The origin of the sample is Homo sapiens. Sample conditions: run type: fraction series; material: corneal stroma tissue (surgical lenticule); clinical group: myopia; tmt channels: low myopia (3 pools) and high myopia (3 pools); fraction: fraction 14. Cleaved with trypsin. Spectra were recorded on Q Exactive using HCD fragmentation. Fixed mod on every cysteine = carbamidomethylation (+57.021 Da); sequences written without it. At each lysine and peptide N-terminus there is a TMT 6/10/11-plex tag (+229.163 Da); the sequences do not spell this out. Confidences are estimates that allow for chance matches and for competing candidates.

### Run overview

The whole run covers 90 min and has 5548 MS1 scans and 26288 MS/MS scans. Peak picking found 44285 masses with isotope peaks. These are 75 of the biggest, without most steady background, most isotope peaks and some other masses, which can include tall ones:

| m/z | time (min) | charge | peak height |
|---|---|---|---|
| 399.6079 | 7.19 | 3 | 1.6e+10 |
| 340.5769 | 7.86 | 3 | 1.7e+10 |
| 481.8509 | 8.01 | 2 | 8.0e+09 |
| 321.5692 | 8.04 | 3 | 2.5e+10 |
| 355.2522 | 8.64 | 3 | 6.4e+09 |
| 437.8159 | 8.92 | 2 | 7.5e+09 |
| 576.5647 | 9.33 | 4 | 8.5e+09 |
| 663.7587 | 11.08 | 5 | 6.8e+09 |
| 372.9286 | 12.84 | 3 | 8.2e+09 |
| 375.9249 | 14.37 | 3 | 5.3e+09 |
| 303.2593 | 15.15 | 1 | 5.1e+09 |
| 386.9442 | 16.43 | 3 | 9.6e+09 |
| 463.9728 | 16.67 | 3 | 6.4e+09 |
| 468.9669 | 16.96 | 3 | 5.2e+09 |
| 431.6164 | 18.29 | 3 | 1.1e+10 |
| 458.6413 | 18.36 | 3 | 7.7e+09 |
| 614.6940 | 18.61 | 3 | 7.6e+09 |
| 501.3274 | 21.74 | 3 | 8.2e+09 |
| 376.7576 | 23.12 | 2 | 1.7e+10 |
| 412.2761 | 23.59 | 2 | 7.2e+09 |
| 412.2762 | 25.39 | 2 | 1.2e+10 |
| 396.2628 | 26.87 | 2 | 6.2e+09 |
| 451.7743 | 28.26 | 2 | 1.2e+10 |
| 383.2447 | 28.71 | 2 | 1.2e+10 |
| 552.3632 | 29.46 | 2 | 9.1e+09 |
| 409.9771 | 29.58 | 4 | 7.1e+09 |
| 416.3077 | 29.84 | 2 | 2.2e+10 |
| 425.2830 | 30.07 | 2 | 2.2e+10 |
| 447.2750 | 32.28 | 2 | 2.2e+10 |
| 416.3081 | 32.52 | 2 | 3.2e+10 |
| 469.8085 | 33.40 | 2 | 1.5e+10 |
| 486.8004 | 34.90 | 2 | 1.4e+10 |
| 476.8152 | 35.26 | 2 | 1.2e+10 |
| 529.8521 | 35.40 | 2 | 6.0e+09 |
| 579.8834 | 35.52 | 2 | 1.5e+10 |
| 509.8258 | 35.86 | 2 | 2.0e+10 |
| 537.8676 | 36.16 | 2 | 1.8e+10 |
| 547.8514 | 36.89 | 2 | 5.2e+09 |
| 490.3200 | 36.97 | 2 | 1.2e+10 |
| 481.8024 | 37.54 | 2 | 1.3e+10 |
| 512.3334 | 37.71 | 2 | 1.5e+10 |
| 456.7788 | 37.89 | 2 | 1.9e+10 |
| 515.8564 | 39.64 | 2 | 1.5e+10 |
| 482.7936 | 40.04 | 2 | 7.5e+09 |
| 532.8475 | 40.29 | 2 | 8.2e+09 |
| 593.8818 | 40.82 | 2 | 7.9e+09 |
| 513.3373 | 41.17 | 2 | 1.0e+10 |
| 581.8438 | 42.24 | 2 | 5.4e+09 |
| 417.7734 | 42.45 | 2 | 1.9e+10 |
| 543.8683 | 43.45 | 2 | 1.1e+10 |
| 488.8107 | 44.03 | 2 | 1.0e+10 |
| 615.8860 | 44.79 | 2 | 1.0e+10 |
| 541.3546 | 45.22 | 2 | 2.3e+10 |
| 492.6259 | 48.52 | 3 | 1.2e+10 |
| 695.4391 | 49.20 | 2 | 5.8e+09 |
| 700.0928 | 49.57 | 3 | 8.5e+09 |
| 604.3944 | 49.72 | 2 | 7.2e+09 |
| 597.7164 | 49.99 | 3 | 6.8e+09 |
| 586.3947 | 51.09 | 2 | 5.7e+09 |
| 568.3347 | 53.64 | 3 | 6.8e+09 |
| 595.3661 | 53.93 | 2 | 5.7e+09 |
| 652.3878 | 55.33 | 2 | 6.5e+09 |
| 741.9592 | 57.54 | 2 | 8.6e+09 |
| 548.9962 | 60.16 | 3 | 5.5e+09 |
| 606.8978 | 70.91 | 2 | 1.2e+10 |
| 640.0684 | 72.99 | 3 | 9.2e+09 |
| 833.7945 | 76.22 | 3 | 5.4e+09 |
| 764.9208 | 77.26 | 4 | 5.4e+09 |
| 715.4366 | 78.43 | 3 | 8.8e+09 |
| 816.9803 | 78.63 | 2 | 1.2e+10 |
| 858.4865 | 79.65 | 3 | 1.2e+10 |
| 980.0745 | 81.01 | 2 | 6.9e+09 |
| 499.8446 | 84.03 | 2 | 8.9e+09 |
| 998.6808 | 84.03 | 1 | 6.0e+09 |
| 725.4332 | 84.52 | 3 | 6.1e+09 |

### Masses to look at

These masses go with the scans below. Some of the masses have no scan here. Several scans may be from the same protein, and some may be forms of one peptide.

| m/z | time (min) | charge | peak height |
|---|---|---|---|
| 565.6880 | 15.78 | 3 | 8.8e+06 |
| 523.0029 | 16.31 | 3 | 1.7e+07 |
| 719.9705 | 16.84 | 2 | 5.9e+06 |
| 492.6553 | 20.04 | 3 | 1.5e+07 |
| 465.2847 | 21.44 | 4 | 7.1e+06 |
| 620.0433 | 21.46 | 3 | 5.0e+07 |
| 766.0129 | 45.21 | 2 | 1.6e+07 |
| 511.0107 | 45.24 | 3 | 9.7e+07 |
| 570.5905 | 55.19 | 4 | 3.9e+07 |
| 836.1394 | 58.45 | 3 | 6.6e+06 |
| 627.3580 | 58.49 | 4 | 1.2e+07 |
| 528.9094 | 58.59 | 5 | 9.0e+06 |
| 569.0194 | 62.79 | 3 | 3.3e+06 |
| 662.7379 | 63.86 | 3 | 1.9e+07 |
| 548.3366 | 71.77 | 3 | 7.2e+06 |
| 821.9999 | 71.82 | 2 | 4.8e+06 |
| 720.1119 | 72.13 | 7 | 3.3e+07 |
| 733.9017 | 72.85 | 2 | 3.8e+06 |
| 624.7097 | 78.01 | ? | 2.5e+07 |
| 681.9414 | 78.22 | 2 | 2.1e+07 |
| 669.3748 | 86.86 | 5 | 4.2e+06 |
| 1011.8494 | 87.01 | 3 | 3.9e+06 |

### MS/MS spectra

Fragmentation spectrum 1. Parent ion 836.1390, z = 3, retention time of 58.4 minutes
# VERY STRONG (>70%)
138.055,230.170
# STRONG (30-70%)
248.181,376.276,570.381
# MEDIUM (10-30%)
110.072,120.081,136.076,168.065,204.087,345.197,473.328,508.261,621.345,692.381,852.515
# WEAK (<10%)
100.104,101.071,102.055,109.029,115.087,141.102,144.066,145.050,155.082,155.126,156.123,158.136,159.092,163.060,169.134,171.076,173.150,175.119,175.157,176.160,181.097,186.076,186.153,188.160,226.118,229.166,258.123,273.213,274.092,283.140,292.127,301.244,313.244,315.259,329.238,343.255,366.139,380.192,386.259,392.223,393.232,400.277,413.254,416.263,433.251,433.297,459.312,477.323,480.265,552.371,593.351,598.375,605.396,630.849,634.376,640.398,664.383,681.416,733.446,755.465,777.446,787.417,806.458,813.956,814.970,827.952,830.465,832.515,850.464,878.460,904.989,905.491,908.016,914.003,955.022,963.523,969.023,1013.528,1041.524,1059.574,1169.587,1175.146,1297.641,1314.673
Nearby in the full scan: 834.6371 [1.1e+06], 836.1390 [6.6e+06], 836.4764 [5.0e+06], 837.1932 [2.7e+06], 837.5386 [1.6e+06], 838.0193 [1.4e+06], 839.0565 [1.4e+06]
Rank 1: N[Deamidated]YLAWYQQKPGQPPK [very high]
Source protein: Immunoglobulin kappa variable 4-1 (IGKV4-1, P06312)
Assigned peaks: 101.071 [Imm-Q] | 136.076 [Imm-Y] | 159.092 [Imm-W] | 230.170 [cleaved tag] | 283.140 [PGQ internal] | 345.197 [b1] | 376.276 [y1] | 380.192 [PGQP internal] | 473.328 [y2] | 480.265 [a2] | 508.261 [b2] | 552.371 [y3-H2O] | 570.381 [y3] | 593.351 [a3] | 621.345 [b3] | 640.398 [QKPG internal] | 664.383 [a4] | 681.416 [y4-NH3] | 692.381 [b4] | 733.446 [y9^2+] | 755.465 [y5] | 777.446 [YQQK internal] | 827.952 [b9^2+] | 830.465 [p-NH3^3+] | 850.464 [a5] | 852.515 [y6] | 878.460 [b5] | 904.989 [b11^2+] | 905.491 [b11^2+ isotope] | 908.016 [y11^2+] | 969.023 [b12^2+] | 1013.528 [a6] | 1041.524 [b6] | 1169.587 [b7] | 1297.641 [b8]

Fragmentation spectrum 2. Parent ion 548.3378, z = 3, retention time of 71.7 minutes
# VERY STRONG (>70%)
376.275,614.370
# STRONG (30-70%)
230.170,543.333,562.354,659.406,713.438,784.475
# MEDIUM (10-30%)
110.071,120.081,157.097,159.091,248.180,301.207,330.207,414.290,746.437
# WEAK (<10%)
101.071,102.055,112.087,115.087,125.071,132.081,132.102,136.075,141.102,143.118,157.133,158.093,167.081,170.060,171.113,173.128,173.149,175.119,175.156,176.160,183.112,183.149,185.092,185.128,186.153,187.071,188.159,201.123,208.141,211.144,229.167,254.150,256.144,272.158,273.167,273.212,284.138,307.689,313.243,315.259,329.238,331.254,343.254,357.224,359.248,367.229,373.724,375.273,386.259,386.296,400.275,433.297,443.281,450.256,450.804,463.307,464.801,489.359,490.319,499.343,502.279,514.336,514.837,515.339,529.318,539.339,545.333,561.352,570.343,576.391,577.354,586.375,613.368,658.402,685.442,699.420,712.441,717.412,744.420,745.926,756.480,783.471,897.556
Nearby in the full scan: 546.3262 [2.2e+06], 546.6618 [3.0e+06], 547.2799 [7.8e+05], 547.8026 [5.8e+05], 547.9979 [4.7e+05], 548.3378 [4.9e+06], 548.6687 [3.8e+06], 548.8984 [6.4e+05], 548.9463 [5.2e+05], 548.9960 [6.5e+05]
Rank 1: AIEAVAISPWK [very high]
Source protein: Aminopeptidase B (RNPEP, Q9H4A4)
Assigned peaks: 102.055 [Imm-E] | 143.118 [AV-CO internal] | 157.097 [SP-CO internal] | 157.133 [AI-CO internal] | 159.091 [Imm-W] | 167.081 [SP-H2O internal] | 171.113 [AV internal] | 173.128 [IS-CO internal] | 183.112 [IS-H2O internal] | 185.092 [SP internal] | 185.128 [AI internal] | 201.123 [IS internal] | 230.170 [cleaved tag] | 254.150 [AIS-H2O internal] | 256.144 [PW-CO internal] | 272.158 [AIS internal] | 273.167 [y2-NH3^2+] | 273.212 [a1] | 284.138 [PW internal] | 301.207 [b1] | 330.207 [y3^2+] | 359.248 [y1-NH3] | 373.724 [y4^2+] | 376.275 [y1] | 386.296 [a2] | 414.290 [b2] | 515.339 [a3] | 543.333 [b3] | 545.333 [y2-NH3] | 562.354 [y2] | 586.375 [a4] | 614.370 [b4] | 659.406 [y3] | 685.442 [a5] | 713.438 [b5] | 746.437 [y4] | 756.480 [a6] | 784.475 [b6] | 897.556 [b7]

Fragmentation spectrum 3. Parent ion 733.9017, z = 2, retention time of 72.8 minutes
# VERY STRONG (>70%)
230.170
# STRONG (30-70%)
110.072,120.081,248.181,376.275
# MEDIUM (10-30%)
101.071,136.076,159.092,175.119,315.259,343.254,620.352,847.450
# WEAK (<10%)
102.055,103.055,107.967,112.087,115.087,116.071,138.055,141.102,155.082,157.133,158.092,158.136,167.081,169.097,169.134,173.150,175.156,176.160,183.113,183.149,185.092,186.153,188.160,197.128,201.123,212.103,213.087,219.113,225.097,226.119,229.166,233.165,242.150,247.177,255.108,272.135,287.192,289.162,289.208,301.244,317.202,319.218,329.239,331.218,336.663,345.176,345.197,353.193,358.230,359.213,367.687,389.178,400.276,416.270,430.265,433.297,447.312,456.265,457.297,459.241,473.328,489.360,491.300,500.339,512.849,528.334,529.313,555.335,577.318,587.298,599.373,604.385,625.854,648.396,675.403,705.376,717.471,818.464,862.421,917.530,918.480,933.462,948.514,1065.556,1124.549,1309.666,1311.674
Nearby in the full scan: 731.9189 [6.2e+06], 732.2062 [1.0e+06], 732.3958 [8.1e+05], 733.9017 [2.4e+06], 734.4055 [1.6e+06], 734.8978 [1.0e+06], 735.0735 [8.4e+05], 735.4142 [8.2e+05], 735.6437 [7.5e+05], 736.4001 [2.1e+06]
Rank 1: LNAFGN[Deamidated]AFLNR [very high]
Source protein: EH domain-containing protein 3 (EHD3, Q9NZN3) (or a close relative)
Assigned peaks: 112.087 [Imm-R-NH3] | 120.081 [Imm-F] | 158.092 [y1-NH3] | 175.119 [y1] | 230.170 [cleaved tag] | 272.135 [y2-NH3] | 289.162 [y2] | 315.259 [a1] | 343.254 [b1] | 457.297 [b2] | 500.339 [a3] | 528.334 [b3] | 620.352 [y5] | 675.403 [b4] | 847.450 [b6] | 918.480 [b7] | 1065.556 [b8] | 1124.549 [y10]

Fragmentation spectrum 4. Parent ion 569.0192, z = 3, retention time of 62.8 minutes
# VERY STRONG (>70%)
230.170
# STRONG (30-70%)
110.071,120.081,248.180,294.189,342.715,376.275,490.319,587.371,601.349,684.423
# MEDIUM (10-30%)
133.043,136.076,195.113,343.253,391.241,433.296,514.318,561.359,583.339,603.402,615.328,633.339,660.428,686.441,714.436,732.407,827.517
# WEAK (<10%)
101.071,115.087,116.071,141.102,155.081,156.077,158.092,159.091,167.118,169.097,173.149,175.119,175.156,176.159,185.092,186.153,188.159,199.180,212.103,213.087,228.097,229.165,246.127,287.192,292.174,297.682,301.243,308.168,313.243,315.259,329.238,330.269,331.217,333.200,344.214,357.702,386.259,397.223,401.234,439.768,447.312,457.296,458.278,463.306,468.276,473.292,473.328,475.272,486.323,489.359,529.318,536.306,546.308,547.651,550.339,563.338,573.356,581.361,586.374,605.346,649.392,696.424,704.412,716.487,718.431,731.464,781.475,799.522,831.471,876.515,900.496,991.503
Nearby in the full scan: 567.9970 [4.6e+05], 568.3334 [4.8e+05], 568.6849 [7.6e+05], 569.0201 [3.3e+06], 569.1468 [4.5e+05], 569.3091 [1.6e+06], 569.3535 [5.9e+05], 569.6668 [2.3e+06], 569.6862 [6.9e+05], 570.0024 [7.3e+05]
Rank 1: GGGLSLLPPPPGGK [very high]
Source protein: Adaptin ear-binding coat-associated protein 1 (NECAP1, Q8NC96)
Assigned peaks: 212.103 [PGG internal] | 230.170 [cleaved tag] | 287.192 [b1] | 294.189 [y4^2+] | 342.715 [y5^2+] | 344.214 [b2] | 376.275 [y1] | 391.241 [y6^2+] | 401.234 [b3] | 433.296 [y2] | 439.768 [y7^2+] | 473.292 [y3-NH3] | 486.323 [a4] | 490.319 [y3] | 514.318 [b4] | 563.338 [p-NH3^3+] | 573.356 [a5] | 583.339 [b5-H2O] | 587.371 [y4] | 601.349 [b5] | 684.423 [y5] | 686.441 [a6] | 696.424 [b6-H2O] | 714.436 [b6] | 781.475 [y6] | 799.522 [a7] | 827.517 [b7]

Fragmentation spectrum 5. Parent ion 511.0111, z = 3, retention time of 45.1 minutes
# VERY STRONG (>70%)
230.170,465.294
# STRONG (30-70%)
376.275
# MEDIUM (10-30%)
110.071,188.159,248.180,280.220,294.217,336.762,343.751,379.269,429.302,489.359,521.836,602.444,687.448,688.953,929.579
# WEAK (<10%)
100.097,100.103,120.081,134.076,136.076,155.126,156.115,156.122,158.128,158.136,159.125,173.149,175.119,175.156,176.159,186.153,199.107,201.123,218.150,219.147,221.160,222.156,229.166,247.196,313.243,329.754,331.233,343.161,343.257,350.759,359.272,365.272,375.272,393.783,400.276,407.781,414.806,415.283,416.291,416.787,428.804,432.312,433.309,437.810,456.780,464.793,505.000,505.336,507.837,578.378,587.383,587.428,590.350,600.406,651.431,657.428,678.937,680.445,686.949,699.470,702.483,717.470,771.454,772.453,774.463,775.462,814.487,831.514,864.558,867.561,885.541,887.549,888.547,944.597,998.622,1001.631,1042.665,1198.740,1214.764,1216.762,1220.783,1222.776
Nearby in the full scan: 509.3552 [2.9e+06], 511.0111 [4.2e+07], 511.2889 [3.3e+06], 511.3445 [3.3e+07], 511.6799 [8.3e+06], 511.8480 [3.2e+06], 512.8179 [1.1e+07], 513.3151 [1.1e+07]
Rank 1: KLNDLIK [very high]
Source protein: EH domain-containing protein 3 (EHD3, Q9NZN3) (or a close relative)
Assigned peaks: 230.170 [cleaved tag] | 294.217 [b1^2+] | 343.161 [LND internal] | 350.759 [b2^2+] | 376.275 [y1] | 407.781 [b3^2+] | 456.780 [b4-NH3^2+] | 465.294 [b4^2+] | 489.359 [y2] | 505.336 [p-NH3^3+] | 521.836 [b5^2+] | 578.378 [b6^2+] | 587.428 [b1] | 602.444 [y3] | 717.470 [y4] | 814.487 [y5-NH3] | 831.514 [y5] | 929.579 [b4] | 944.597 [y6] | 1042.665 [b5]

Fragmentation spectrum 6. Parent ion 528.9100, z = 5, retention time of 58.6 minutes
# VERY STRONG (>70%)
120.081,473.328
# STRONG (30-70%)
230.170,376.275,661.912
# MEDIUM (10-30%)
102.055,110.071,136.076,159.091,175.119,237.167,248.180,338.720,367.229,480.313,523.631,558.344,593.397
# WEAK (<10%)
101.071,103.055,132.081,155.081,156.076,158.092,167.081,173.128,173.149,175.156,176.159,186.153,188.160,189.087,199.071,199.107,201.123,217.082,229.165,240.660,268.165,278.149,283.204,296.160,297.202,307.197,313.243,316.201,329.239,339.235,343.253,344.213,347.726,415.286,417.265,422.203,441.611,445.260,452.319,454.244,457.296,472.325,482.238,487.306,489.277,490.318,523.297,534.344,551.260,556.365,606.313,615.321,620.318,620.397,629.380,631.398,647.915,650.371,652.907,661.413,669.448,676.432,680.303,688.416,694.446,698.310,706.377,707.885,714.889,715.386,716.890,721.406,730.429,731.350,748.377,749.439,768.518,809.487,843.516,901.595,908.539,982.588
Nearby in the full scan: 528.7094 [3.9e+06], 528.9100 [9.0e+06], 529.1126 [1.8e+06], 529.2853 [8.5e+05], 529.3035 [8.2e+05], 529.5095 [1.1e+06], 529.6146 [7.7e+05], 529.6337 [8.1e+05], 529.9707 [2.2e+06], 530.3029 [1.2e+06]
Rank 1: HIITVDGKPPTWSEFPK selected as M+1 [very high]
Source protein: Fatty acid CoA ligase Acsl3 (ACSL3, O95573)
Assigned peaks: 102.055 [Imm-E] | 110.071 [Imm-H] | 120.081 [Imm-F] | 159.091 [Imm-W] | 173.128 [TV-CO internal] | 189.087 [SE-CO internal] | 199.071 [SE-H2O internal] | 199.107 [PT internal] | 201.123 [TV internal] | 217.082 [SE internal] | 230.170 [cleaved tag] | 237.167 [y2^2+] | 240.660 [b2^2+] | 278.149 [PPT-H2O internal] | 296.160 [PPT internal] | 297.202 [b3^2+] | 338.720 [b4-H2O^2+] | 339.235 [a1] | 347.726 [b4^2+] | 367.229 [b1] | 376.275 [y1] | 415.286 [GK internal] | 441.611 [b8^3+] | 452.319 [a2] | 473.328 [y2] | 480.313 [b2] | 482.238 [PPTW internal] | 593.397 [b3] | 620.397 [y3] | 629.380 [VDGK internal] | 652.907 [b8-H2O^2+] | 661.912 [b8^2+] | 676.432 [b4-H2O] | 694.446 [b4] | 698.310 [PPTWSE internal] | 749.439 [y4] | 809.487 [b11^2+] | 908.539 [b6]

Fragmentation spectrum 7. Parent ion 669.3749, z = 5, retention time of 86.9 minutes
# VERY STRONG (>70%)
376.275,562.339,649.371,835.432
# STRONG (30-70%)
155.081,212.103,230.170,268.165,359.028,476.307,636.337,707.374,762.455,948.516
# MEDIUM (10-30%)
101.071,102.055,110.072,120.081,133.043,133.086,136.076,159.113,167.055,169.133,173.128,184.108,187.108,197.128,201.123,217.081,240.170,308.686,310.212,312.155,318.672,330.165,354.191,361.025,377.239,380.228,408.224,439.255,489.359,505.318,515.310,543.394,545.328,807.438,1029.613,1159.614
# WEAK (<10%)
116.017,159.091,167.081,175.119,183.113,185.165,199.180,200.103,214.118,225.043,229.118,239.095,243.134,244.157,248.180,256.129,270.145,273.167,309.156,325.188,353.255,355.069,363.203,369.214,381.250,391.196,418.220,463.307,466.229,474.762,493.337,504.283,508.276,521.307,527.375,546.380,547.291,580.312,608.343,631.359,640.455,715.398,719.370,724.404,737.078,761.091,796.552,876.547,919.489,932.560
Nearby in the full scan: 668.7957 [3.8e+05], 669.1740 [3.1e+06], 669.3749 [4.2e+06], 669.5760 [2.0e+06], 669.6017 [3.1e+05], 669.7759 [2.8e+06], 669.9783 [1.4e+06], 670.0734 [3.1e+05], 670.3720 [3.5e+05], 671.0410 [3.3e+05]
Rank 1: FVCAQLPNPVLESISVIDTPGILSGEK selected as M+1 [very high]
Source protein: EH domain-containing protein 3 (EHD3, Q9NZN3)
Assigned peaks: 101.071 [Imm-Q] | 102.055 [Imm-E] | 120.081 [Imm-F] | 133.043 [Imm-C(cam)] | 230.170 [cleaved tag] | 244.157 [y2-H2O^2+] | 256.129 [TPG internal] | 268.165 [PGI internal] | 309.156 [PNP internal] | 310.212 [PVL internal] | 312.155 [LES-H2O internal] | 325.188 [y4^2+] | 330.165 [LES internal] | 369.214 [TPGI internal] | 376.275 [y1] | 377.239 [b1] | 381.250 [PGIL internal] | 408.224 [PNPV internal] | 439.255 [PVLE internal] | 476.307 [b2] | 505.318 [y2] | 515.310 [y8^2+] | 521.307 [PNPVL internal] | 562.339 [y3] | 608.343 [a3] | 631.359 [y4-H2O] | 636.337 [b3] | 649.371 [y4] | 707.374 [b4] | 762.455 [y5] | 807.438 [a5] | 835.432 [b5] | 932.560 [y7] | 948.516 [b6] | 1029.613 [y8] | 1159.614 [b8]

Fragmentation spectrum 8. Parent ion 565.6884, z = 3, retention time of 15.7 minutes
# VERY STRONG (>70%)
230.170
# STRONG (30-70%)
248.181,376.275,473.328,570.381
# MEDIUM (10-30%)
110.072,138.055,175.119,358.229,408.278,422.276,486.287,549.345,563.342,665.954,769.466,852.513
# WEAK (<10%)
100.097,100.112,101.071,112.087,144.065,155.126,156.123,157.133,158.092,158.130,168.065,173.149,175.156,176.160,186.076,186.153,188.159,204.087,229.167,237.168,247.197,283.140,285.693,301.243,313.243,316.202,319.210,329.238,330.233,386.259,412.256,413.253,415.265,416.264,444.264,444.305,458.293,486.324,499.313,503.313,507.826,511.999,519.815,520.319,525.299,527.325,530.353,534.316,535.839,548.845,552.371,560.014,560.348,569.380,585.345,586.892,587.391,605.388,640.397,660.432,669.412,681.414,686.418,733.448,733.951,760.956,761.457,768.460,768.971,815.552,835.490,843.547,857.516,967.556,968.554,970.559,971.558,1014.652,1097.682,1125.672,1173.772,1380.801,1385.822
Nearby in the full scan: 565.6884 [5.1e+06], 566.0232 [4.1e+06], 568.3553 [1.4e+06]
Relative to scan 1, the neutral mass is about 811.35 Da lighter. Shared peaks include that scan's y1, y2, y3 and y6. Shifted by that mass, divided by the ion's charge: that scan's b7 to 358.229 (b1 here), b8 to 486.287 (b2 here), b9^2+ to 422.276 (b3^2+ here), b11^2+ to 499.313 (b5^2+ here), b12^2+ to 563.342 (b6^2+ here).
Rank 1: QQKPGQPPK [very high]
Source protein: Immunoglobulin kappa variable 4-1 (IGKV4-1, P06312)
Assigned peaks: 101.071 [Imm-Q] | 230.170 [cleaved tag] | 237.168 [y2^2+] | 283.140 [PGQ internal] | 285.693 [y3^2+] | 330.233 [a1] | 358.229 [b1] | 376.275 [y1] | 422.276 [b3^2+] | 458.293 [a2] | 473.328 [y2] | 486.287 [b2] | 499.313 [b5^2+] | 552.371 [y3-H2O] | 560.014 [p-NH3^3+] | 560.348 [p-NH3^3+ isotope] | 563.342 [b6^2+] | 570.381 [y3] | 605.388 [y7^2+] | 640.397 [QKPG internal] | 669.412 [y8^2+] | 681.414 [y4-NH3] | 815.552 [a3] | 835.490 [y6-NH3] | 843.547 [b3] | 852.513 [y6] | 1097.682 [a6] | 1125.672 [b6]

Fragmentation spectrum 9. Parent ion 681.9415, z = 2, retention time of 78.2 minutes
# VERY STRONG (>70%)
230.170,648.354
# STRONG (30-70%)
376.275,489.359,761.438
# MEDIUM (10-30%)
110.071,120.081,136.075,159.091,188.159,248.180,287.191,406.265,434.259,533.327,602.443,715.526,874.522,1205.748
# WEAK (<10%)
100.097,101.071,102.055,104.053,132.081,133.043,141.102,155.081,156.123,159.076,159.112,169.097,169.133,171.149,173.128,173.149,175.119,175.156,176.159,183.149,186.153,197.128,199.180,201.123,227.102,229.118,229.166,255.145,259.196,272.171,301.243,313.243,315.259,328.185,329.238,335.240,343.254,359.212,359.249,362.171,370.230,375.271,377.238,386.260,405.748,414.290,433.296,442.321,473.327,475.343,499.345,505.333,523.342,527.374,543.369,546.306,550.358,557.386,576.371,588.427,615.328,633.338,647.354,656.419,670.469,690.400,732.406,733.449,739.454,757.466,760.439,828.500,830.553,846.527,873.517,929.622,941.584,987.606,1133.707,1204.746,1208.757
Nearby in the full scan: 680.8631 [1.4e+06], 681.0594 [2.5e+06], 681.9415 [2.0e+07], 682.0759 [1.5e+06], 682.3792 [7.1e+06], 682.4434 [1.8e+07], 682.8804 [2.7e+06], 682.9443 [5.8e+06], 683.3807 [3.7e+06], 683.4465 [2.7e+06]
Rank 1: GFVDLIIK [very high]
Source protein: NADH-cytochrome b5 reductase 2 (CYB5R2, Q6BCY4)
Assigned peaks: 120.081 [Imm-F] | 201.123 [DL-CO internal] | 229.118 [DL internal] | 230.170 [cleaved tag] | 259.196 [a1] | 287.191 [b1] | 328.185 [VDL internal] | 359.249 [y1-NH3] | 362.171 [FVD internal] | 376.275 [y1] | 406.265 [a2] | 434.259 [b2] | 489.359 [y2] | 505.333 [a3] | 533.327 [b3] | 602.443 [y3] | 648.354 [b4] | 715.526 [y4] | 761.438 [b5] | 830.553 [y5] | 846.527 [a6] | 874.522 [b6] | 929.622 [y6] | 987.606 [b7]

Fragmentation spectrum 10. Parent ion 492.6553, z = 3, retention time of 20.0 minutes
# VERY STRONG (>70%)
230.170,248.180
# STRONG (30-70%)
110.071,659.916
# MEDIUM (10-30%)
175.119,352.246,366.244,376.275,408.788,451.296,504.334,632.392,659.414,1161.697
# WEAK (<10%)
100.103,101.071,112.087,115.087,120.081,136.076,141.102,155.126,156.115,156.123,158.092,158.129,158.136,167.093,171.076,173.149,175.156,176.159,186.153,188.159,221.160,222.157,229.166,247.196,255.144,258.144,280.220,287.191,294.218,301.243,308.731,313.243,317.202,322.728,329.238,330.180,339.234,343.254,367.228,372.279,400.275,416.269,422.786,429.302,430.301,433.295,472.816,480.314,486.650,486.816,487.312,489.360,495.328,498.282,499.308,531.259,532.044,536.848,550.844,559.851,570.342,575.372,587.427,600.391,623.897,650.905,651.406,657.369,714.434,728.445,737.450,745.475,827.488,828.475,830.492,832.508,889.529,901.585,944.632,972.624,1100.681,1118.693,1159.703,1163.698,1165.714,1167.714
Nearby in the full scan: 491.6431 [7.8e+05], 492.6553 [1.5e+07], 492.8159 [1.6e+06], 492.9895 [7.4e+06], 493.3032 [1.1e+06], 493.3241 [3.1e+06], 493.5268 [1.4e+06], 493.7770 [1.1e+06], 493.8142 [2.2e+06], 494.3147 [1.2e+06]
Rank 1: KGSLGAQK [very high]
Source protein: ADP-ribosylation factor GTPase-activating protein 3 (ARFGAP3, Q9NP61)
Assigned peaks: 101.071 [Imm-Q] | 230.170 [cleaved tag] | 294.218 [b1^2+] | 322.728 [b2^2+] | 366.244 [b3^2+] | 376.275 [y1] | 422.786 [b4^2+] | 451.296 [b5^2+] | 486.650 [p-H2O^3+] | 486.816 [b6^2+] | 487.312 [y2-NH3] | 504.334 [y2] | 550.844 [b7^2+] | 575.372 [y3] | 587.427 [b1] | 632.392 [y4] | 728.445 [y5-NH3] | 745.475 [y5] | 832.508 [y6] | 889.529 [y7] | 901.585 [b5] | 944.632 [a6] | 972.624 [b6] | 1100.681 [b7]

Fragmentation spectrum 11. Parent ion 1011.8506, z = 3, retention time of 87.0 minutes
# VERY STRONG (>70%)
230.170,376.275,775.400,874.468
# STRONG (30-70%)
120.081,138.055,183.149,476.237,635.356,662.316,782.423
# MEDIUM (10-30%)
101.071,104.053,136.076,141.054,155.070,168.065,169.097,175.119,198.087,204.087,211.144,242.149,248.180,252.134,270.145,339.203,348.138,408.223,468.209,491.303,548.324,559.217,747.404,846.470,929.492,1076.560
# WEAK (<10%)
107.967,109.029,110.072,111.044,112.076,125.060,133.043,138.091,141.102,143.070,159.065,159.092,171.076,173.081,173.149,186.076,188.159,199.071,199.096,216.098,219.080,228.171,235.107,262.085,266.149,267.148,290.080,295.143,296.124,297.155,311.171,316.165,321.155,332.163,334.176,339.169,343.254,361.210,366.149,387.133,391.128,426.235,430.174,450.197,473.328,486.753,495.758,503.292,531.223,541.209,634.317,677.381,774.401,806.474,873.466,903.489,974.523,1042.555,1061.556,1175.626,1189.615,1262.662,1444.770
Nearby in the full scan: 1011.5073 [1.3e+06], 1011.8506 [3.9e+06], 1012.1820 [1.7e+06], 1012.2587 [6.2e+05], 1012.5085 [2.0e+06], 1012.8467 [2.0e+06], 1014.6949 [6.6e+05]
Rank 1: MDWLVPATCEPIQSVFFFSGDK selected as M+1 [very high]
Source protein: Vitronectin (VTN, P04004)
Assigned peaks: 101.071 [Imm-Q] | 104.053 [Imm-M] | 120.081 [Imm-F] | 133.043 [Imm-C(cam)] | 141.102 [PA-CO internal] | 159.092 [Imm-W] | 169.097 [PA internal] | 183.149 [PI-CO internal] | 198.087 [QS-H2O internal] | 211.144 [PI internal] | 216.098 [QS internal] | 230.170 [cleaved tag] | 235.107 [FS internal] | 242.149 [IQ internal] | 252.134 [PAT-H2O internal] | 262.085 [TC internal] | 266.149 [y3-NH3^2+] | 267.148 [FF-CO internal] | 270.145 [PAT internal] | 290.080 [CE internal] | 295.143 [FF internal] | 316.165 [SVF-H2O internal] | 334.176 [SVF internal] | 339.203 [PIQ internal] | 361.210 [b1] | 376.275 [y1] | 387.133 [CEP internal] | 391.128 [TCE internal] | 426.235 [PIQS internal] | 430.174 [PATC internal] | 476.237 [b2] | 491.303 [y2] | 548.324 [y3] | 559.217 [PATCE internal] | 634.317 [a3] | 635.356 [y4] | 662.316 [b3] | 747.404 [a4] | 775.400 [b4] | 782.423 [y5] | 846.470 [a5] | 874.468 [b5] | 929.492 [y6] | 1042.555 [b7] | 1076.560 [y7] | 1175.626 [y8] | 1262.662 [y9]

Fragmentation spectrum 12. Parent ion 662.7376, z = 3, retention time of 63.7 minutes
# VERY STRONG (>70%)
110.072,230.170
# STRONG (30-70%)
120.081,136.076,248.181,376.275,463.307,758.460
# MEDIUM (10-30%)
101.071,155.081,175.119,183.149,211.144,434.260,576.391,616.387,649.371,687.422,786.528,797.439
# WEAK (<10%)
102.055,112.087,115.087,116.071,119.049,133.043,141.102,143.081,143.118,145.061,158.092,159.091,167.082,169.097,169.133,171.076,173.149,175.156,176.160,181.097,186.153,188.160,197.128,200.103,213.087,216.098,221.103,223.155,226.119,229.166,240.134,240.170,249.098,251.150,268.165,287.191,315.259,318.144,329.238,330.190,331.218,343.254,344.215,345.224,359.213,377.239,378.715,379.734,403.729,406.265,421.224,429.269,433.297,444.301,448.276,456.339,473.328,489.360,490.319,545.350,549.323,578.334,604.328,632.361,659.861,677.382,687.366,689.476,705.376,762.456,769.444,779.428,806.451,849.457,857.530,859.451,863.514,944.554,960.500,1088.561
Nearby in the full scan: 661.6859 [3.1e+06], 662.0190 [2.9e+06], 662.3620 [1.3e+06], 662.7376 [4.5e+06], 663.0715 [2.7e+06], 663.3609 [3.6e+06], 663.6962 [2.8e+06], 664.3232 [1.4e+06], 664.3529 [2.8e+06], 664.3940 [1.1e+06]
Rank 1: TLTAAAVSGAQPILSK [very high]
Source protein: Perilipin-3 (PLIN3, O60664)
Assigned peaks: 101.071 [Imm-Q] | 216.098 [SGA internal] | 223.155 [y2-H2O^2+] | 230.170 [cleaved tag] | 331.218 [b1] | 376.275 [y1] | 444.301 [b2] | 463.307 [y2] | 545.350 [b3] | 576.391 [y3] | 616.387 [b4] | 687.422 [b5] | 689.476 [y4] | 758.460 [b6] | 786.528 [y5] | 857.530 [b7] | 944.554 [b8]
Likely co-fragmented peptide: FATTFYQHLADSK, 3+, precursor 663.03. Ions: 448.276 [b2] | 549.323 [b3] | 578.334 [y3] | 649.371 [y4] | 762.456 [y5] | 797.439 [b5] | 960.500 [b6] | 1088.561 [b7]

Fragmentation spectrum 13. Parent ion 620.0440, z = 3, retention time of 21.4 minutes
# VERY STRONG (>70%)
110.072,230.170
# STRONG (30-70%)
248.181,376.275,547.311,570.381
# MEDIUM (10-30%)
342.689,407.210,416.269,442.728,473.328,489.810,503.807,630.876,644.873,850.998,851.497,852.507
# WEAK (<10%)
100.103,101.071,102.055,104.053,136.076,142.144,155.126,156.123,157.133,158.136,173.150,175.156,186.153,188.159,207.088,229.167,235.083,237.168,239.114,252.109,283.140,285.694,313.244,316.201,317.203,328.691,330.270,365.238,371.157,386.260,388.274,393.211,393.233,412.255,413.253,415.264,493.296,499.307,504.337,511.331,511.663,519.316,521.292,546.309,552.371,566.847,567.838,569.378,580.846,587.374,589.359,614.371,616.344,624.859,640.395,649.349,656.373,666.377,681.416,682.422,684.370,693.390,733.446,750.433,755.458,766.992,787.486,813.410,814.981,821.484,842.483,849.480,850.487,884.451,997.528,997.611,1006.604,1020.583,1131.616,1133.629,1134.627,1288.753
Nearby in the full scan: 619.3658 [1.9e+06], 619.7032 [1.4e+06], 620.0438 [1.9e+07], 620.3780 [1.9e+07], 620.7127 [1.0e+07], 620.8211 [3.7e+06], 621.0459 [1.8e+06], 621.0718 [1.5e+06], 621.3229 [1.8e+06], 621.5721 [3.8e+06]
Relative to scan 8, the neutral mass is about 163.07 Da heavier. Shared peaks include that scan's y1, y2, y2^2+, y3, y3^2+ and y6. Moved by the same mass, divided by the ion's charge: that scan's b1 to 521.292 (b2 here), b2 to 649.349 (b3 here), b3 to 1006.604 (b4 here), b3^2+ to 503.807 (b4^2+ here), b5^2+ to 580.846 (b6^2+ here).
Rank 1: YQQKPGQPPK [very high]
Source protein: Immunoglobulin kappa variable 4-1 (IGKV4-1, P06312)
Assigned peaks: 101.071 [Imm-Q] | 136.076 [Imm-Y] | 230.170 [cleaved tag] | 237.168 [y2^2+] | 283.140 [PGQ internal] | 285.694 [y3^2+] | 365.238 [a1] | 376.275 [y1] | 393.233 [b1] | 473.328 [y2] | 493.296 [a2] | 503.807 [b4^2+] | 521.292 [b2] | 552.371 [y3-H2O] | 570.381 [y3] | 580.846 [b6^2+] | 614.371 [p-NH3^3+] | 640.395 [QKPG internal] | 644.873 [b7^2+] | 649.349 [b3] | 681.416 [y4-NH3] | 733.446 [y9^2+] | 755.458 [y5] | 852.507 [y6] | 1006.604 [b4]

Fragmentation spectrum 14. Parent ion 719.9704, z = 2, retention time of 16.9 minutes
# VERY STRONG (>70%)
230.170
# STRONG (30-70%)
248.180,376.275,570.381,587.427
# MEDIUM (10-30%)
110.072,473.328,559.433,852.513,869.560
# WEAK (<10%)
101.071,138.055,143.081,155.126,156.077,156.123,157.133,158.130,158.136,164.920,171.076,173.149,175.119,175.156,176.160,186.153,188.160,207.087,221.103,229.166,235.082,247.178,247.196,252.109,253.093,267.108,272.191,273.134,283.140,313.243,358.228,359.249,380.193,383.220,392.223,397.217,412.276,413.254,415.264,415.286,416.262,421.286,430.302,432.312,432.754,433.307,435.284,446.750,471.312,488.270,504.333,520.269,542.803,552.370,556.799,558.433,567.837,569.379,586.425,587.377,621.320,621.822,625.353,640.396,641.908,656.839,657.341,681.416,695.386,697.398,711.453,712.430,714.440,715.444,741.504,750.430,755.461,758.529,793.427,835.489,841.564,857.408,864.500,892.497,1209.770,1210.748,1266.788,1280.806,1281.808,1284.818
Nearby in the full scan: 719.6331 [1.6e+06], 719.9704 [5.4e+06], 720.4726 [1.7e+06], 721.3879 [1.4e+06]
Against scan 8, the neutral mass is about 256.12 Da lighter. Recurring here: scan 8's y1, y2, y3 and y6. Shifted by that mass, divided by the ion's charge: that scan's b3 to 587.427 (b1 here), b6 to 869.560 (b4 here), b6^2+ to 435.284 (b4^2+ here).
Rank 1: KPGQPPK [very high]
Source protein: Immunoglobulin kappa variable 4-1 (IGKV4-1, P06312)
Assigned peaks: 101.071 [Imm-Q] | 230.170 [cleaved tag] | 283.140 [PGQ internal] | 359.249 [y1-NH3] | 376.275 [y1] | 380.193 [PGQP internal] | 435.284 [b4^2+] | 473.328 [y2] | 552.370 [y3-H2O] | 559.433 [a1] | 570.381 [y3] | 587.427 [b1] | 681.416 [y4-NH3] | 711.453 [p-NH3^2+] | 741.504 [b3] | 755.461 [y5] | 835.489 [y6-NH3] | 841.564 [a4] | 852.513 [y6] | 869.560 [b4]

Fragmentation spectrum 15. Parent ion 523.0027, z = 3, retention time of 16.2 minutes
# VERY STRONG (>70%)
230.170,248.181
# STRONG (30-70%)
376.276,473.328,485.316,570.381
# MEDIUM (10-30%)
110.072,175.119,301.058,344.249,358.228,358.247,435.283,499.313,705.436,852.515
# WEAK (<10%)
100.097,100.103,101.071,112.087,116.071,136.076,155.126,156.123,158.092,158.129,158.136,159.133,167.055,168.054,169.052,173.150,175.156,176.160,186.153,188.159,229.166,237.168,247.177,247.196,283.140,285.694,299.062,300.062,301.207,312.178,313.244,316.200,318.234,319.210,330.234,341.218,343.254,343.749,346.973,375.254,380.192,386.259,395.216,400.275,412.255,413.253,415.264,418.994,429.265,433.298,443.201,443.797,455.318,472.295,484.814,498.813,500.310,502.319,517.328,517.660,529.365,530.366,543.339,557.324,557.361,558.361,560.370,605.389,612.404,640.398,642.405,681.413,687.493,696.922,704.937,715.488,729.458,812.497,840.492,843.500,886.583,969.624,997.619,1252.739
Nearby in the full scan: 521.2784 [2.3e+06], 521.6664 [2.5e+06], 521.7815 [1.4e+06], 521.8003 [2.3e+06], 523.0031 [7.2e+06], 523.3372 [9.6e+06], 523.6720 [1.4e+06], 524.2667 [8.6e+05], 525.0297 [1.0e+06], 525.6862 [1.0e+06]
Against scan 8, this peptide measures about 128.06 Da lighter. Shared peaks include scan 8's b1, y1, y2, y2^2+, y3, y3^2+, y6 and y7^2+. Shifted by that mass, divided by the ion's charge: scan 8's b3 to 715.488 (b2 here), b3^2+ to 358.247 (b2^2+ here), b5^2+ to 435.283 (b4^2+ here), b6 to 997.619 (b5 here), b6^2+ to 499.313 (b5^2+ here).
Rank 1: QKPGQPPK [very high]
Source protein: Immunoglobulin kappa variable 4-1 (IGKV4-1, P06312)
Assigned peaks: 101.071 [Imm-Q] | 230.170 [cleaved tag] | 237.168 [y2^2+] | 283.140 [PGQ internal] | 285.694 [y3^2+] | 330.234 [a1] | 358.228 [b1] | 358.247 [b2^2+] | 376.276 [y1] | 380.192 [PGQP internal] | 435.283 [b4^2+] | 455.318 [y2-H2O] | 473.328 [y2] | 499.313 [b5^2+] | 517.328 [p-NH3^3+] | 517.660 [p-NH3^3+ isotope] | 570.381 [y3] | 605.389 [y7^2+] | 640.398 [KPGQ internal] | 681.413 [y4-NH3] | 687.493 [a2] | 715.488 [b2] | 852.515 [y6] | 969.624 [a5] | 997.619 [b5]

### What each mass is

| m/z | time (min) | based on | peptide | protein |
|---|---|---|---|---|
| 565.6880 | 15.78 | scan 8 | QQKPGQPPK | IGKV4-1 |
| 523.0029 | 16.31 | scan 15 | QKPGQPPK | IGKV4-1 |
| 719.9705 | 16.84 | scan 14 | KPGQPPK | IGKV4-1 |
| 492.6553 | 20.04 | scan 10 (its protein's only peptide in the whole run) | KGSLGAQK | ARFGAP3 (rests on one peptide) |
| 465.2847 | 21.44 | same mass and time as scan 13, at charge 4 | YQQKPGQPPK | IGKV4-1 |
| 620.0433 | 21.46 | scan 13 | YQQKPGQPPK | IGKV4-1 |
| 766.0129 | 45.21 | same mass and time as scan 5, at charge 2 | KLNDLIK | EHD3 (or a close relative) |
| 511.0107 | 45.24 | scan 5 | KLNDLIK | EHD3 (or a close relative) |
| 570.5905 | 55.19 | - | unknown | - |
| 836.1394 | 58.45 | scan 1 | N[Deamidated]YLAWYQQKPGQPPK | IGKV4-1 |
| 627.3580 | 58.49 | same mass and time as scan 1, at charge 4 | N[Deamidated]YLAWYQQKPGQPPK | IGKV4-1 |
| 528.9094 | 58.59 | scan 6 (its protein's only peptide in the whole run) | HIITVDGKPPTWSEFPK selected as M+1 | ACSL3 (rests on one peptide) |
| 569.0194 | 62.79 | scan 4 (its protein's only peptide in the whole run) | GGGLSLLPPPPGGK | NECAP1 (rests on one peptide) |
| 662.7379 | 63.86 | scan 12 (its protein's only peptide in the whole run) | TLTAAAVSGAQPILSK | PLIN3 (rests on one peptide) |
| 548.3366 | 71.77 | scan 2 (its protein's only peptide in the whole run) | AIEAVAISPWK | RNPEP (rests on one peptide) |
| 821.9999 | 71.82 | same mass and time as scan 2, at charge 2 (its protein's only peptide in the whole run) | AIEAVAISPWK | RNPEP (rests on one peptide) |
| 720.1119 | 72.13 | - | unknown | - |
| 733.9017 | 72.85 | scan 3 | LNAFGN[Deamidated]AFLNR | EHD3 (or a close relative) |
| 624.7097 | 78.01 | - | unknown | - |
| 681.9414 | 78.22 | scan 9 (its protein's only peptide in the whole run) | GFVDLIIK | CYB5R2 (rests on one peptide) |
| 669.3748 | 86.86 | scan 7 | FVCAQLPNPVLESISVIDTPGILSGEK selected as M+1 | EHD3 |
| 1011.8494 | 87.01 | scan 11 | MDWLVPATCEPIQSVFFFSGDK selected as M+1 | VTN |

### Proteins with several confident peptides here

- Scans 1, 8, 13, 14 and 15: 5 peptides of Immunoglobulin kappa variable 4-1 (IGKV4-1, P06312). These scans cover residues 57-71 of its 121 residues.
- Scans 3, 5 and 7: 3 peptides of EH domain-containing protein 3 (EHD3, Q9NZN3). These scans cover residues 125-162 and 293-299 of its 535 residues. 2 of the peptides could also come from a close relative.